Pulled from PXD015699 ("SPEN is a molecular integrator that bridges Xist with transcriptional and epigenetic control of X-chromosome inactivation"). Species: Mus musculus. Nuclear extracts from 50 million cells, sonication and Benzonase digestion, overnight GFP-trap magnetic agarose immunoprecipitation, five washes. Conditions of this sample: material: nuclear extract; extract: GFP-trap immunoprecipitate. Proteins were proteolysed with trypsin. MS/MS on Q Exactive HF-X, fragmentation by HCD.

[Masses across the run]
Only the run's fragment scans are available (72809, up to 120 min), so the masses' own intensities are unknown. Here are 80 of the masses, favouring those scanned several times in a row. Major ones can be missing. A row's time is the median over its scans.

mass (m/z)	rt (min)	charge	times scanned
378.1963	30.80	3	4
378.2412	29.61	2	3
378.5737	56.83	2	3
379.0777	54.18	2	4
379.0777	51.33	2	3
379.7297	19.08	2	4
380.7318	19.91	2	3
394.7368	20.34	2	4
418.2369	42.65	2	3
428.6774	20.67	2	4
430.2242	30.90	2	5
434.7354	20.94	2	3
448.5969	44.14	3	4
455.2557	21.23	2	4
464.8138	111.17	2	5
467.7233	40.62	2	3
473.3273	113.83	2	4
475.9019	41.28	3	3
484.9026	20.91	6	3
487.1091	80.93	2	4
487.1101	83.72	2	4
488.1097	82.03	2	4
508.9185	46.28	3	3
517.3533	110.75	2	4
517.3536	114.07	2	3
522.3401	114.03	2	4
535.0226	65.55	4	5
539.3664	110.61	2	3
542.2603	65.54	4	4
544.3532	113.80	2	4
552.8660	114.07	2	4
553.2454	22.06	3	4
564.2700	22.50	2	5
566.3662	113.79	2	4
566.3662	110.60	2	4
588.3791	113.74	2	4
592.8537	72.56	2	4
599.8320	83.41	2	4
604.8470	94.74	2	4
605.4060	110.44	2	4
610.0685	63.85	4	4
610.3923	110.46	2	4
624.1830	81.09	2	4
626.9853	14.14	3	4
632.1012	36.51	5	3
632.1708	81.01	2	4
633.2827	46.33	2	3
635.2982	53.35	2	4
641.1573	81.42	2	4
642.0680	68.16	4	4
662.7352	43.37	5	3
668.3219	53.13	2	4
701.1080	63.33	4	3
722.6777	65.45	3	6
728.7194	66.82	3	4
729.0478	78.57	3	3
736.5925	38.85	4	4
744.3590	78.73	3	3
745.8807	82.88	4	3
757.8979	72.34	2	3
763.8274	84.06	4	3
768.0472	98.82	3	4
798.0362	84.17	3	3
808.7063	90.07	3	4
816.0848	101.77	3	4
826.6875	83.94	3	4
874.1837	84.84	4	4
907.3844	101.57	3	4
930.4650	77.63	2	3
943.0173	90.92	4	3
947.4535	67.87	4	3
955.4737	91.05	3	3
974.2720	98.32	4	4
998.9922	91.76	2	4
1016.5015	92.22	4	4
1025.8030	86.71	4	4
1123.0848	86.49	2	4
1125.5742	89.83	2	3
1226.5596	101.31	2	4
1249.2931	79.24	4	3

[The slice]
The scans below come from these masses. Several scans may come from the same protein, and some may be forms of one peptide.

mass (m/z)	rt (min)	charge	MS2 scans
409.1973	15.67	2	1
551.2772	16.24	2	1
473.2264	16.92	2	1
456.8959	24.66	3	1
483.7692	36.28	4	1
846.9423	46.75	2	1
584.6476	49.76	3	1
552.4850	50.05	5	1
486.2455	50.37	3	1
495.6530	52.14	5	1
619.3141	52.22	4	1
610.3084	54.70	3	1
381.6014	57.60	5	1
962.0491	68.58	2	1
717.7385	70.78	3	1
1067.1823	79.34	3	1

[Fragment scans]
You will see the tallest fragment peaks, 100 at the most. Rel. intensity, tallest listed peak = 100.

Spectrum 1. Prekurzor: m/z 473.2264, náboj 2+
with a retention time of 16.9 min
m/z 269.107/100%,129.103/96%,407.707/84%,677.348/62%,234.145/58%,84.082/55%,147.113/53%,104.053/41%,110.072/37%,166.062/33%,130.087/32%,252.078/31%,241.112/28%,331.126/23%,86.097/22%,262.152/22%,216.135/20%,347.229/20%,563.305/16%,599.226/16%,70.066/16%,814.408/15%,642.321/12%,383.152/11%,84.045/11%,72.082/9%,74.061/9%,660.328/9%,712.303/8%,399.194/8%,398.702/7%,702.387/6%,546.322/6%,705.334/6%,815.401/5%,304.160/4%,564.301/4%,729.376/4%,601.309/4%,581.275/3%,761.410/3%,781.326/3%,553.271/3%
Ranked matches:
  MHNSEISK, almost certain, 99%
From: Transcription factor SOX-2 (Sox2, P48432) (or a close relative)
Peaks accounted for: 84.05 [E-18 immonium], 84.08 [K-17 immonium], 86.10 [L/I immonium], 104.05 [M immonium], 110.07 [H immonium], 129.10 [y1-18], 130.09 [y1-17], 147.11 [y1], 216.14 [y2-18], 234.15 [y2], 241.11 [a2], 269.11 [b2], 331.13 [internal NSE], 347.23 [y3], 383.15 [b3], 398.70 [y7-18^2], 399.19 [y7-17^2], 407.71 [y7^2], 563.31 [y5], 599.23 [b5], 660.33 [y6-17], 677.35 [y6], 781.33 [b7-18], 814.41 [y7]

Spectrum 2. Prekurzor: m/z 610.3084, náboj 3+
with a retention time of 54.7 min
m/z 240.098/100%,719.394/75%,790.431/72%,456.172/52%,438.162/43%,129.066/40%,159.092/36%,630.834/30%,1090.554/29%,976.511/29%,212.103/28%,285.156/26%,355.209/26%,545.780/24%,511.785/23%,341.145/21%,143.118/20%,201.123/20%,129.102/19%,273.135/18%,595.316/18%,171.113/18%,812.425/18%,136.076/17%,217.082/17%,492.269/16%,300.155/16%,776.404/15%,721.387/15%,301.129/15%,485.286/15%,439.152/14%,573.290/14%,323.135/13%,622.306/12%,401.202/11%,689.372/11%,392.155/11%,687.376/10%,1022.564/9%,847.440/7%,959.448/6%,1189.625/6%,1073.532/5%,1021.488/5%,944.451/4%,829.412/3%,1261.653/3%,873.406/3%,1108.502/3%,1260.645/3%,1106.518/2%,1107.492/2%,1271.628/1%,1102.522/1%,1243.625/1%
Ranked matches:
  (pyro)-QQTDIAVNWAGGLHHAK, almost certain, 99%
From: Histone deacetylase 1 (Hdac1, O09106)
Peaks accounted for: 129.07 [internal AG], 129.10 [y1-18], 143.12 [internal AV-28], 159.09 [W immonium], 171.11 [internal AV], 201.12 [y2-17], 212.10 [a2], 217.08 [internal TD], 240.10 [b2], 273.14 [internal NW-28], 285.16 [internal AVN], 300.16 [internal DIA], 301.13 [internal NW], 323.14 [b3-18], 341.15 [b3], 355.21 [y3], 401.20 [internal TDIA], 438.16 [b4-18], 456.17 [b4], 492.27 [y4], 545.78 [y10^2], 595.32 [y11^2], 630.83 [y12^2], 687.38 [y13^2], 719.39 [y7], 790.43 [y8], 976.51 [y9], 1073.53 [y10-17], 1090.55 [y10], 1189.63 [y11], 1243.63 [y12-17]

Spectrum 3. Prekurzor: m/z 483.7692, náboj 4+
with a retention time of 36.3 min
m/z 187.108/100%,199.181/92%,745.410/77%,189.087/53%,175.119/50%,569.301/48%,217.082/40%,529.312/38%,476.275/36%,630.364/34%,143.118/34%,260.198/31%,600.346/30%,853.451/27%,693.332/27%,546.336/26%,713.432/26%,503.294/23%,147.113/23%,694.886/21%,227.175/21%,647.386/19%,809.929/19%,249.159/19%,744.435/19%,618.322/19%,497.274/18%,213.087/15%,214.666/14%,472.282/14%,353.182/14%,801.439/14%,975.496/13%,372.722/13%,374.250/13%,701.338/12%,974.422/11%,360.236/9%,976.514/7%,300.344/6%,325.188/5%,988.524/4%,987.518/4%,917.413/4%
Ranked matches:
  LLSETEKRPFIDEAKR, almost certain, 99%
From: Transcription factor SOX-2 (Sox2, P48432)
Peaks accounted for: 175.12 [y1], 189.09 [internal SE-28], 199.18 [a2], 217.08 [internal SE], 227.18 [b2], 374.25 [y3], 497.27 [y12^3], 503.29 [y4], 569.30 [y14^3], 618.32 [y5], 630.36 [y10^2], 694.89 [y11^2], 745.41 [y12^2], 801.44 [b7], 809.93 [y13^2], 853.45 [y14^2]
Probable second peptide in the scan: DVGRPNFEESGPTSVGRK, charge 4, m/z 483.74; its peaks: 147.11 [y1], 360.24 [y3], 546.34 [y5], 647.39 [y6], 744.44 [y7]

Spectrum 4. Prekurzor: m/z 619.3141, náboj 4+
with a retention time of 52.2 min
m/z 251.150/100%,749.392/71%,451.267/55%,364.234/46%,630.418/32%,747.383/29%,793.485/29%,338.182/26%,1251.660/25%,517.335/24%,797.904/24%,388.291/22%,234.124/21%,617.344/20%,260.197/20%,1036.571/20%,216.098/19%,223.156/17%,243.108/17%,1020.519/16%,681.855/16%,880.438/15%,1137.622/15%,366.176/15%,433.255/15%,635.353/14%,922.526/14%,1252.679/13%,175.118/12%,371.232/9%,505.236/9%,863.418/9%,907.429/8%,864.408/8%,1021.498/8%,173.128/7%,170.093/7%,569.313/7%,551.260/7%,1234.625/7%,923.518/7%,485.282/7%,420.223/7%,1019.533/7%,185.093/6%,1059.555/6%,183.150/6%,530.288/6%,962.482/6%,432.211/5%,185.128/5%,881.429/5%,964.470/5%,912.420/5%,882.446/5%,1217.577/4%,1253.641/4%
Ranked matches:
  LHISPSNMTNQNTNEYLEKIK, almost certain, 99%
From: Histone deacetylase 1 (Hdac1, O09106)
Peaks accounted for: 185.09 [internal SP], 216.10 [internal TN], 223.16 [a2], 243.11 [internal NQ], 251.15 [b2], 260.20 [y2], 338.18 [internal HIS], 364.23 [b3], 371.23 [internal LEK], 388.29 [y3], 432.21 [b8-17^2], 433.26 [b4-18], 451.27 [b4], 517.34 [y4], 569.31 [y9^2], 617.34 [b6-18], 630.42 [y5], 635.35 [b6], 681.86 [y11-17^2], 747.38 [y12^2], 749.39 [b7], 793.49 [y6], 797.90 [y13^2], 863.42 [y14^2], 880.44 [b8], 922.53 [y7], 964.47 [b9-17], 1019.53 [y8-17], 1036.57 [y8], 1137.62 [y9], 1234.63 [y10-17], 1251.66 [y10]

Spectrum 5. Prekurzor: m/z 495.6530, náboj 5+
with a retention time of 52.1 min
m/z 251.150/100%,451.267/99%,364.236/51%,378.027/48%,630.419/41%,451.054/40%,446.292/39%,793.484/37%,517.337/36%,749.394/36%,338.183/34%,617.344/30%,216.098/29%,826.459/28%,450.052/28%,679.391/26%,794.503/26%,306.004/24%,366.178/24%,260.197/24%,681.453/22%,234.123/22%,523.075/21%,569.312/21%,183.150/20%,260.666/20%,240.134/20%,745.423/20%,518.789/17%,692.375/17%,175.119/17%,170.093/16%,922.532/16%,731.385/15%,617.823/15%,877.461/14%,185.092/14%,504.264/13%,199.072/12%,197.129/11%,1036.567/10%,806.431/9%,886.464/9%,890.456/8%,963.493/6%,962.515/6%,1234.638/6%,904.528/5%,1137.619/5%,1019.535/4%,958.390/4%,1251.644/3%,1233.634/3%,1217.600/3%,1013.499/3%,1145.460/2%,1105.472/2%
Same neutral mass as scan 4, at another charge and at about the same time. The peaks in common include that scan's y2, y4, y5, y6, y7, y8, y9 and y9^2.
Ranked matches:
  LHISPSNMTNQNTNEYLEKIK, almost certain, 99%
From: Histone deacetylase 1 (Hdac1, O09106)
Peaks accounted for: 185.09 [internal SP], 216.10 [internal TN], 251.15 [b2], 260.20 [y2], 338.18 [internal HIS], 364.24 [b3], 451.27 [b4], 517.34 [y4], 518.79 [y8^2], 569.31 [y9^2], 617.34 [b6-18], 617.82 [y10-17^2], 630.42 [y5], 731.39 [b7-18], 749.39 [b7], 793.48 [y6], 922.53 [y7], 1019.54 [y8-17], 1036.57 [y8], 1137.62 [y9], 1234.64 [y10-17]

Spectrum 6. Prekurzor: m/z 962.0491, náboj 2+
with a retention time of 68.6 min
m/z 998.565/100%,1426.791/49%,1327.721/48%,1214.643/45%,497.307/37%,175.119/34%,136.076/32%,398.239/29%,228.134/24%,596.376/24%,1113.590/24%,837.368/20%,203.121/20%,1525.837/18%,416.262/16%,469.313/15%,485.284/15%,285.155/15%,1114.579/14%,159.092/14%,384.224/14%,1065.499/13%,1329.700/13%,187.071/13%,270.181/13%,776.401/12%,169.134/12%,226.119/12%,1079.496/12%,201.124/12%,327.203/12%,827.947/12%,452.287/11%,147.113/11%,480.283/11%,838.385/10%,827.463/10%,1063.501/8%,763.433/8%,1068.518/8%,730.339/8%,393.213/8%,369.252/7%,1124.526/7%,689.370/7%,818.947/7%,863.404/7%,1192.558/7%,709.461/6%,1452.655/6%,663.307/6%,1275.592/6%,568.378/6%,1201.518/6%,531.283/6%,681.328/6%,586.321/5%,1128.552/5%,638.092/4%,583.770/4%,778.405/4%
Ranked matches:
  LGVQVVITDPEKLDQIR, almost certain, 99%
From: T-complex protein 1 subunit alpha (Tcp1, P11983)
Peaks accounted for: 175.12 [y1], 228.13 [internal VQ], 270.18 [b3], 285.16 [internal GVQ], 327.20 [internal VQV], 384.22 [internal GVQV], 398.24 [b4], 416.26 [y3], 469.31 [a5], 480.28 [b5-17], 497.31 [b5], 531.28 [y4], 568.38 [a6], 596.38 [b6], 709.46 [b7], 763.43 [y13^2], 818.95 [y14-17^2], 827.46 [y14^2], 998.57 [y8], 1113.59 [y9], 1214.64 [y10], 1327.72 [y11], 1426.79 [y12]

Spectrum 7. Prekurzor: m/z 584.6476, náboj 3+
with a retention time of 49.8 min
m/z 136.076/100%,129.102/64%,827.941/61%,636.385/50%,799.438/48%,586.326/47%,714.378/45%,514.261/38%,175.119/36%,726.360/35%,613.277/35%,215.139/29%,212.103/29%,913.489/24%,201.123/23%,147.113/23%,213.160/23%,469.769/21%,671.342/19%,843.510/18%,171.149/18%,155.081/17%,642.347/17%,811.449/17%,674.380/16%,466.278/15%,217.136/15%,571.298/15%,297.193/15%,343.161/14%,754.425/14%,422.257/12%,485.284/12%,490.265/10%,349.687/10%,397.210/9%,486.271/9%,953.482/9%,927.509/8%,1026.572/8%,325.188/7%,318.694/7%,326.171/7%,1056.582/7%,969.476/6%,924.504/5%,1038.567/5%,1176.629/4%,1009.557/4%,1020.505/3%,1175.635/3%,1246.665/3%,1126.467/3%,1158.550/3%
Ranked matches:
  M(ox)THNLLLNYGLYRK, almost certain, 99%
From: Histone deacetylase 1 (Hdac1, O09106) (or a close relative)
Peaks accounted for: 129.10 [y1-18], 136.08 [Y immonium], 147.11 [y1], 318.69 [y5^2], 466.28 [y3], 613.28 [b5], 636.39 [y5], 726.36 [b6], 799.44 [y6], 913.49 [y7], 953.48 [b8], 1009.56 [y8-17], 1026.57 [y8]

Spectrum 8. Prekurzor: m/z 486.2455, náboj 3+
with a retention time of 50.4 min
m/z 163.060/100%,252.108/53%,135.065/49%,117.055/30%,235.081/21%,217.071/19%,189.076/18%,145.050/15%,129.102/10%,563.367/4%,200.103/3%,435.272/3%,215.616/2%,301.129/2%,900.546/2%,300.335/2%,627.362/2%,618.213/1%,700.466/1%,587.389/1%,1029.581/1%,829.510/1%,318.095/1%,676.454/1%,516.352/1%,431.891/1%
Ranked matches:
  YHSDDYIKFLR, highly likely, 90%
From: Histone deacetylase 1 (Hdac1, O09106)
Peaks accounted for: 301.13 [b2], 431.89 [y10^3], 435.27 [y3], 563.37 [y4], 618.21 [b5], 676.45 [y5]
Probable second peptide in the scan: IAQLEAELALQKK, charge 3, m/z 485.62; its peaks: 516.35 [y4], 587.39 [y5], 829.51 [y7], 900.55 [y8]

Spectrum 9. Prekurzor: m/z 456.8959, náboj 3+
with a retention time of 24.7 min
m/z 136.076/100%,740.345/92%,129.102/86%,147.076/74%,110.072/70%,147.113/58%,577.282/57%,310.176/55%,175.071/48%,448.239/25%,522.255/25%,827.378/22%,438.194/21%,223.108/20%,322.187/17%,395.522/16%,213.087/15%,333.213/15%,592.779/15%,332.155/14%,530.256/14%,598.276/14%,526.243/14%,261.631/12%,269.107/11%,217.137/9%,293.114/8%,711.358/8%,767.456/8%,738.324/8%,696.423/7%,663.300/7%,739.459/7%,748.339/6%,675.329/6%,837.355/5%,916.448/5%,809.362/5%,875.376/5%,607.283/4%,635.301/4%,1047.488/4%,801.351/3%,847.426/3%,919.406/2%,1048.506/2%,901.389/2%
Ranked matches:
  ALHMKEHPDYK, almost certain, 99%
From: Transcription factor SOX-2 (Sox2, P48432) (or a close relative)
Peaks accounted for: 110.07 [H immonium], 129.10 [y1-18], 136.08 [Y immonium], 147.08 [y2-17^2], 147.11 [y1], 213.09 [internal PD], 261.63 [y4^2], 269.11 [internal HM], 310.18 [y2], 322.19 [b3], 395.52 [y9^3], 522.26 [y4], 526.24 [internal HMKE], 530.26 [b9^2], 592.78 [y9^2], 847.43 [b7], 916.45 [y7], 1047.49 [y8]

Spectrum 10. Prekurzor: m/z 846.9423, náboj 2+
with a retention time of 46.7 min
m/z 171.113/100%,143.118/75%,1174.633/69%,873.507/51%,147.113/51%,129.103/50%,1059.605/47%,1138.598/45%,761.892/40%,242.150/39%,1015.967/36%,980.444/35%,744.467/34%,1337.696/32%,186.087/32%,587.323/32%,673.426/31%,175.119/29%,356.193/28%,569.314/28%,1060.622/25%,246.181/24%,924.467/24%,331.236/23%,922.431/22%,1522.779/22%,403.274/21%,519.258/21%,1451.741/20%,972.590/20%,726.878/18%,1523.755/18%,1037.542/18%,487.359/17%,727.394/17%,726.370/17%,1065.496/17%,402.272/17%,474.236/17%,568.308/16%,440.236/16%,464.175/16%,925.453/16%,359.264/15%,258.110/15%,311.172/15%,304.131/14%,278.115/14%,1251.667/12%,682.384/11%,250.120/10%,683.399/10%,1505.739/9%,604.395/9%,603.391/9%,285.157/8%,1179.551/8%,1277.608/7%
Ranked matches:
  AVANYDSVEAGEKLVK, almost certain, 99%
From: Peroxisomal multifunctional enzyme type 2 (Hsd17b4, P51660)
Peaks accounted for: 129.10 [y1-18], 143.12 [a2], 147.11 [y1], 171.11 [b2], 186.09 [internal AN], 242.15 [b3], 246.18 [y2], 250.12 [internal NY-28], 258.11 [internal EAG], 278.12 [internal NY], 285.16 [internal VAN], 356.19 [b4], 359.26 [y3], 464.18 [internal ANYD], 487.36 [y4], 519.26 [b5], 673.43 [y6], 726.37 [y13^2], 726.88 [y13^2 isotope], 744.47 [y7], 761.89 [y14^2], 873.51 [y8], 1059.61 [y10], 1174.63 [y11], 1337.70 [y12], 1451.74 [y13], 1505.74 [y14-17], 1522.78 [y14]

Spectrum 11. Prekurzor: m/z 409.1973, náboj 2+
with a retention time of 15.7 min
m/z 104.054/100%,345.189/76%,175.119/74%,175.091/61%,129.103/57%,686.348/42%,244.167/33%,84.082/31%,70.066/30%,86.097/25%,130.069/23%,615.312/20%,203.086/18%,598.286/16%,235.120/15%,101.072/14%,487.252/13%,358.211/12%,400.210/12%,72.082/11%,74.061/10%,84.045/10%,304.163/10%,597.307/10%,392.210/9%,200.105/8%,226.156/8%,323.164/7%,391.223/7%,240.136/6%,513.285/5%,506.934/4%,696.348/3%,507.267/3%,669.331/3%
Ranked matches:
  MAQENPK, almost certain, 99%
From: Transcription factor SOX-2 (Sox2, P48432) (or a close relative)
Peaks accounted for: 70.07 [P immonium], 84.05 [E-18 immonium], 84.08 [K-17 immonium], 101.07 [Q immonium], 104.05 [M immonium], 129.10 [y1-18], 175.09 [a2], 200.11 [internal AQ], 203.09 [b2], 226.16 [y2-18], 244.17 [y2], 358.21 [y3], 487.25 [y4], 597.31 [y5-18], 598.29 [y5-17], 615.31 [y5], 686.35 [y6]

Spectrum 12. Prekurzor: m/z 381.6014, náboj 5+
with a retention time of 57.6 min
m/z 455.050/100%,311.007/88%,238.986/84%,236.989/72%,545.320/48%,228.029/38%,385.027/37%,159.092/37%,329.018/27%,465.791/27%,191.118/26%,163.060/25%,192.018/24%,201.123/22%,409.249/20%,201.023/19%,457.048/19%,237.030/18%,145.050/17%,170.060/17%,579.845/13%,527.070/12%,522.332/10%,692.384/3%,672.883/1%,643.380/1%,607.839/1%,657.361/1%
Ranked matches:
  ISDEDWDIIHRVHLR, highly likely, 90%
From: Peroxisomal multifunctional enzyme type 2 (Hsd17b4, P51660)
Peaks accounted for: 159.09 [W immonium], 201.12 [b2], 409.25 [y6^2], 465.79 [y7^2], 522.33 [y8^2], 579.85 [y9^2], 672.88 [y10^2]

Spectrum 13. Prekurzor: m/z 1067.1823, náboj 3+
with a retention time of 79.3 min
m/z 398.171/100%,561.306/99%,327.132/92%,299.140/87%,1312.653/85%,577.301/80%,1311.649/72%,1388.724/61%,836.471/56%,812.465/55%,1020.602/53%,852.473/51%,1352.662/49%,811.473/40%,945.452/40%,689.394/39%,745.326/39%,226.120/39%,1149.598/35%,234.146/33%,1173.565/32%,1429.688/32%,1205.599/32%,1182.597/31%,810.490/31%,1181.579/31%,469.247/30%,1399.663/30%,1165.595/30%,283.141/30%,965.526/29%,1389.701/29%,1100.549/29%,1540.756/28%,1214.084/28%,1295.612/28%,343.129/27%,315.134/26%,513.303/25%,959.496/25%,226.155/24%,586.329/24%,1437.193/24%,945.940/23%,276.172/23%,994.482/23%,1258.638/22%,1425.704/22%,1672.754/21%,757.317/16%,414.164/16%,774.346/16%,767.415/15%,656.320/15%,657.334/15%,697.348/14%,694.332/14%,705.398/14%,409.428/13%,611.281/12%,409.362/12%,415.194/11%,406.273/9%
Ranked matches:
  YYAVNYPLRDGIDDESYEAIFKPVM(ox)SK, highly likely, 90%
From: Histone deacetylase 1 (Hdac1, O09106)
Peaks accounted for: 234.15 [y2], 299.14 [a2], 327.13 [b2], 398.17 [b3], 513.30 [y5-64], 577.30 [y5], 611.28 [b5], 705.40 [y6], 757.32 [b6-17], 774.35 [b6], 852.47 [y7], 1295.61 [b11-17], 1311.65 [y11-17], 1312.65 [b11], 1425.70 [b12], 1437.19 [y25^2], 1540.76 [b13]

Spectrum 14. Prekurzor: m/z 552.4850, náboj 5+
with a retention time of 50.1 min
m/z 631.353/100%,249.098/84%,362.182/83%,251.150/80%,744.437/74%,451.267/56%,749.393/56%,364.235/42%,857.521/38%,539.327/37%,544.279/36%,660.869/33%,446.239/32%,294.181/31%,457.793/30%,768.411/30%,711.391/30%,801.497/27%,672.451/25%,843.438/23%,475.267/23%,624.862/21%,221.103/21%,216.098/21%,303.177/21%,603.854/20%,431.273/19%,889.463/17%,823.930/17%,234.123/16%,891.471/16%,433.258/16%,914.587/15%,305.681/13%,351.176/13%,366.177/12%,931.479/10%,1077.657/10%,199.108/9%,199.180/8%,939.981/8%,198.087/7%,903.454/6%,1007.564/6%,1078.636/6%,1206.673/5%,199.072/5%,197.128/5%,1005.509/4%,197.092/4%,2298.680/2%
Compared with scan 5, this peptide measures about 284.16 Da heavier. Recurring here: scan 5's b2, b3, b4 and b7. Moved by the same mass, divided by the ion's charge: scan 5's y4 to 801.50 (y6 here), y5 to 914.59 (y7 here), y7 to 1206.67 (y9 here), y8^2 to 660.87 (y10^2 here), y9^2 to 711.39 (y11^2 here).
Ranked matches:
  LHISPSNMTNQNTNEYLEKIKQR, almost certain, 99%
From: Histone deacetylase 1 (Hdac1, O09106)
Peaks accounted for: 198.09 [internal TN-18], 216.10 [internal TN], 251.15 [b2], 303.18 [y2], 364.24 [b3], 431.27 [y3], 433.26 [b4-18], 451.27 [b4], 457.79 [y7^2], 539.33 [y8^2], 660.87 [y10^2], 672.45 [y5], 711.39 [y11^2], 749.39 [b7], 768.41 [y12^2], 801.50 [y6], 823.93 [y13-17^2], 889.46 [y14^2], 914.59 [y7], 931.48 [y15-17^2], 939.98 [y15^2], 1005.51 [y16^2], 1206.67 [y9]

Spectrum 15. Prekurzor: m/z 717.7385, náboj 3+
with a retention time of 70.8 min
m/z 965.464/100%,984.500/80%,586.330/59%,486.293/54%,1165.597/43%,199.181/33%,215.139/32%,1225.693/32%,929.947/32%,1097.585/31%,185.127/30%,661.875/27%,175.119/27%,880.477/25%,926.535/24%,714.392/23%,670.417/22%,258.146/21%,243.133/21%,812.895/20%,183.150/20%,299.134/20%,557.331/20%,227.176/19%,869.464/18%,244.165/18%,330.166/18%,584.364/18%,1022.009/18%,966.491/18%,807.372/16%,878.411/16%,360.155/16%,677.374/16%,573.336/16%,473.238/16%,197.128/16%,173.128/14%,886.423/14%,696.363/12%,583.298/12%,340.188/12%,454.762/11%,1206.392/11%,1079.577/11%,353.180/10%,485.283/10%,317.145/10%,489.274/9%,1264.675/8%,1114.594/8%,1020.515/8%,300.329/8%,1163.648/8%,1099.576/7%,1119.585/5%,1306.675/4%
Ranked matches:
  ELVERLEDLKQQLAPLEK, almost certain, 99%
From: Calcium uniporter protein, mitochondrial (Mcu, Q3UMR5)
Peaks accounted for: 215.14 [a2], 243.13 [b2], 258.15 [y2-18], 340.19 [internal PLE], 454.76 [y8-18^2], 486.29 [y4], 557.33 [y5], 584.36 [y10^2], 670.42 [y6], 677.37 [b11^2], 869.46 [b7], 926.54 [y8], 966.49 [b8-18], 984.50 [b8], 1079.58 [b9-18], 1097.59 [b9], 1225.69 [b10]

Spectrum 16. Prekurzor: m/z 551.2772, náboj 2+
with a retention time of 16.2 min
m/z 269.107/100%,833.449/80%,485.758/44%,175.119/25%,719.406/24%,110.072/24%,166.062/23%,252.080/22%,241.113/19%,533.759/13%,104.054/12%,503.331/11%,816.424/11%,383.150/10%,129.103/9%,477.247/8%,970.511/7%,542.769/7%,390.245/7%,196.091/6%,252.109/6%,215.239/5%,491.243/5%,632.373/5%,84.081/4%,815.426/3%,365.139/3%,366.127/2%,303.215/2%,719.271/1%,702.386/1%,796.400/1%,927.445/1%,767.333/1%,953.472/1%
Compared with scan 1, the neutral mass is about 156.10 Da heavier. Recurring here: that scan's b2 and b3. Moved by the same mass: scan 1's y1 to 303.22 (y2 here), y2 to 390.25 (y3 here), y3 to 503.33 (y4 here), y5 to 719.41 (y6 here), y6 to 833.45 (y7 here).
Ranked matches:
  MHNSEISKR, almost certain, 99%
From: Transcription factor SOX-2 (Sox2, P48432) (or a close relative)
Peaks accounted for: 84.08 [K-17 immonium], 104.05 [M immonium], 110.07 [H immonium], 175.12 [y1], 241.11 [a2], 252.11 [internal HN], 269.11 [b2], 303.22 [y2], 365.14 [b3-18], 366.13 [b3-17], 383.15 [b3], 390.25 [y3], 477.25 [y8-17^2], 485.76 [y8^2], 503.33 [y4], 542.77 [precursor-17^2], 632.37 [y5], 702.39 [y6-17], 719.41 [y6], 816.42 [y7-17], 833.45 [y7], 927.45 [b8], 970.51 [y8]

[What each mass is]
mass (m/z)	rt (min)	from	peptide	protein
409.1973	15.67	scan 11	MAQENPK	Sox2 (or a close relative)
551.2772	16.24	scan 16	MHNSEISKR	Sox2 (or a close relative)
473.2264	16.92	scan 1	MHNSEISK	Sox2 (or a close relative)
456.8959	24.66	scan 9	ALHMKEHPDYK	Sox2 (or a close relative)
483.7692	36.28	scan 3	LLSETEKRPFIDEAKR	Sox2
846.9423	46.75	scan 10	AVANYDSVEAGEKLVK	Hsd17b4
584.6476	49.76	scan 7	M(ox)THNLLLNYGLYRK	Hdac1 (or a close relative)
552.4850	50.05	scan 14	LHISPSNMTNQNTNEYLEKIKQR	Hdac1
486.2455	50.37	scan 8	YHSDDYIKFLR	Hdac1
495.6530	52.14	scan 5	LHISPSNMTNQNTNEYLEKIK	Hdac1
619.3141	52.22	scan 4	LHISPSNMTNQNTNEYLEKIK	Hdac1
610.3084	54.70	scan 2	(pyro)-QQTDIAVNWAGGLHHAK	Hdac1
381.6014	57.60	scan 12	ISDEDWDIIHRVHLR	Hsd17b4
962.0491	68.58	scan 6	LGVQVVITDPEKLDQIR	Tcp1
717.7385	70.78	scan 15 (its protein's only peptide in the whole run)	ELVERLEDLKQQLAPLEK	Mcu (rests on one peptide)
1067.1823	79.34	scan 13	YYAVNYPLRDGIDDESYEAIFKPVM(ox)SK	Hdac1

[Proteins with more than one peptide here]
- Scans 1, 3, 9, 11 and 16: 5 peptides of Transcription factor SOX-2 (Sox2, P48432). These scans cover residues 61-76, 83-98 and 101-111 of its 319 residues. 4 of the peptides could also come from a close relative.
- Scans 2, 4, 5, 7, 8, 13 and 14: 6 peptides of Histone deacetylase 1 (Hdac1, O09106). These scans cover residues 37-50, 67-77, 127-143, 221-247 and 343-365 of its 482 residues. 1 of the peptides could also come from a close relative.
- Scans 10 and 12: 2 peptides of Peroxisomal multifunctional enzyme type 2 (Hsd17b4, P51660). These scans cover residues 69-84 and 111-125 of its 735 residues.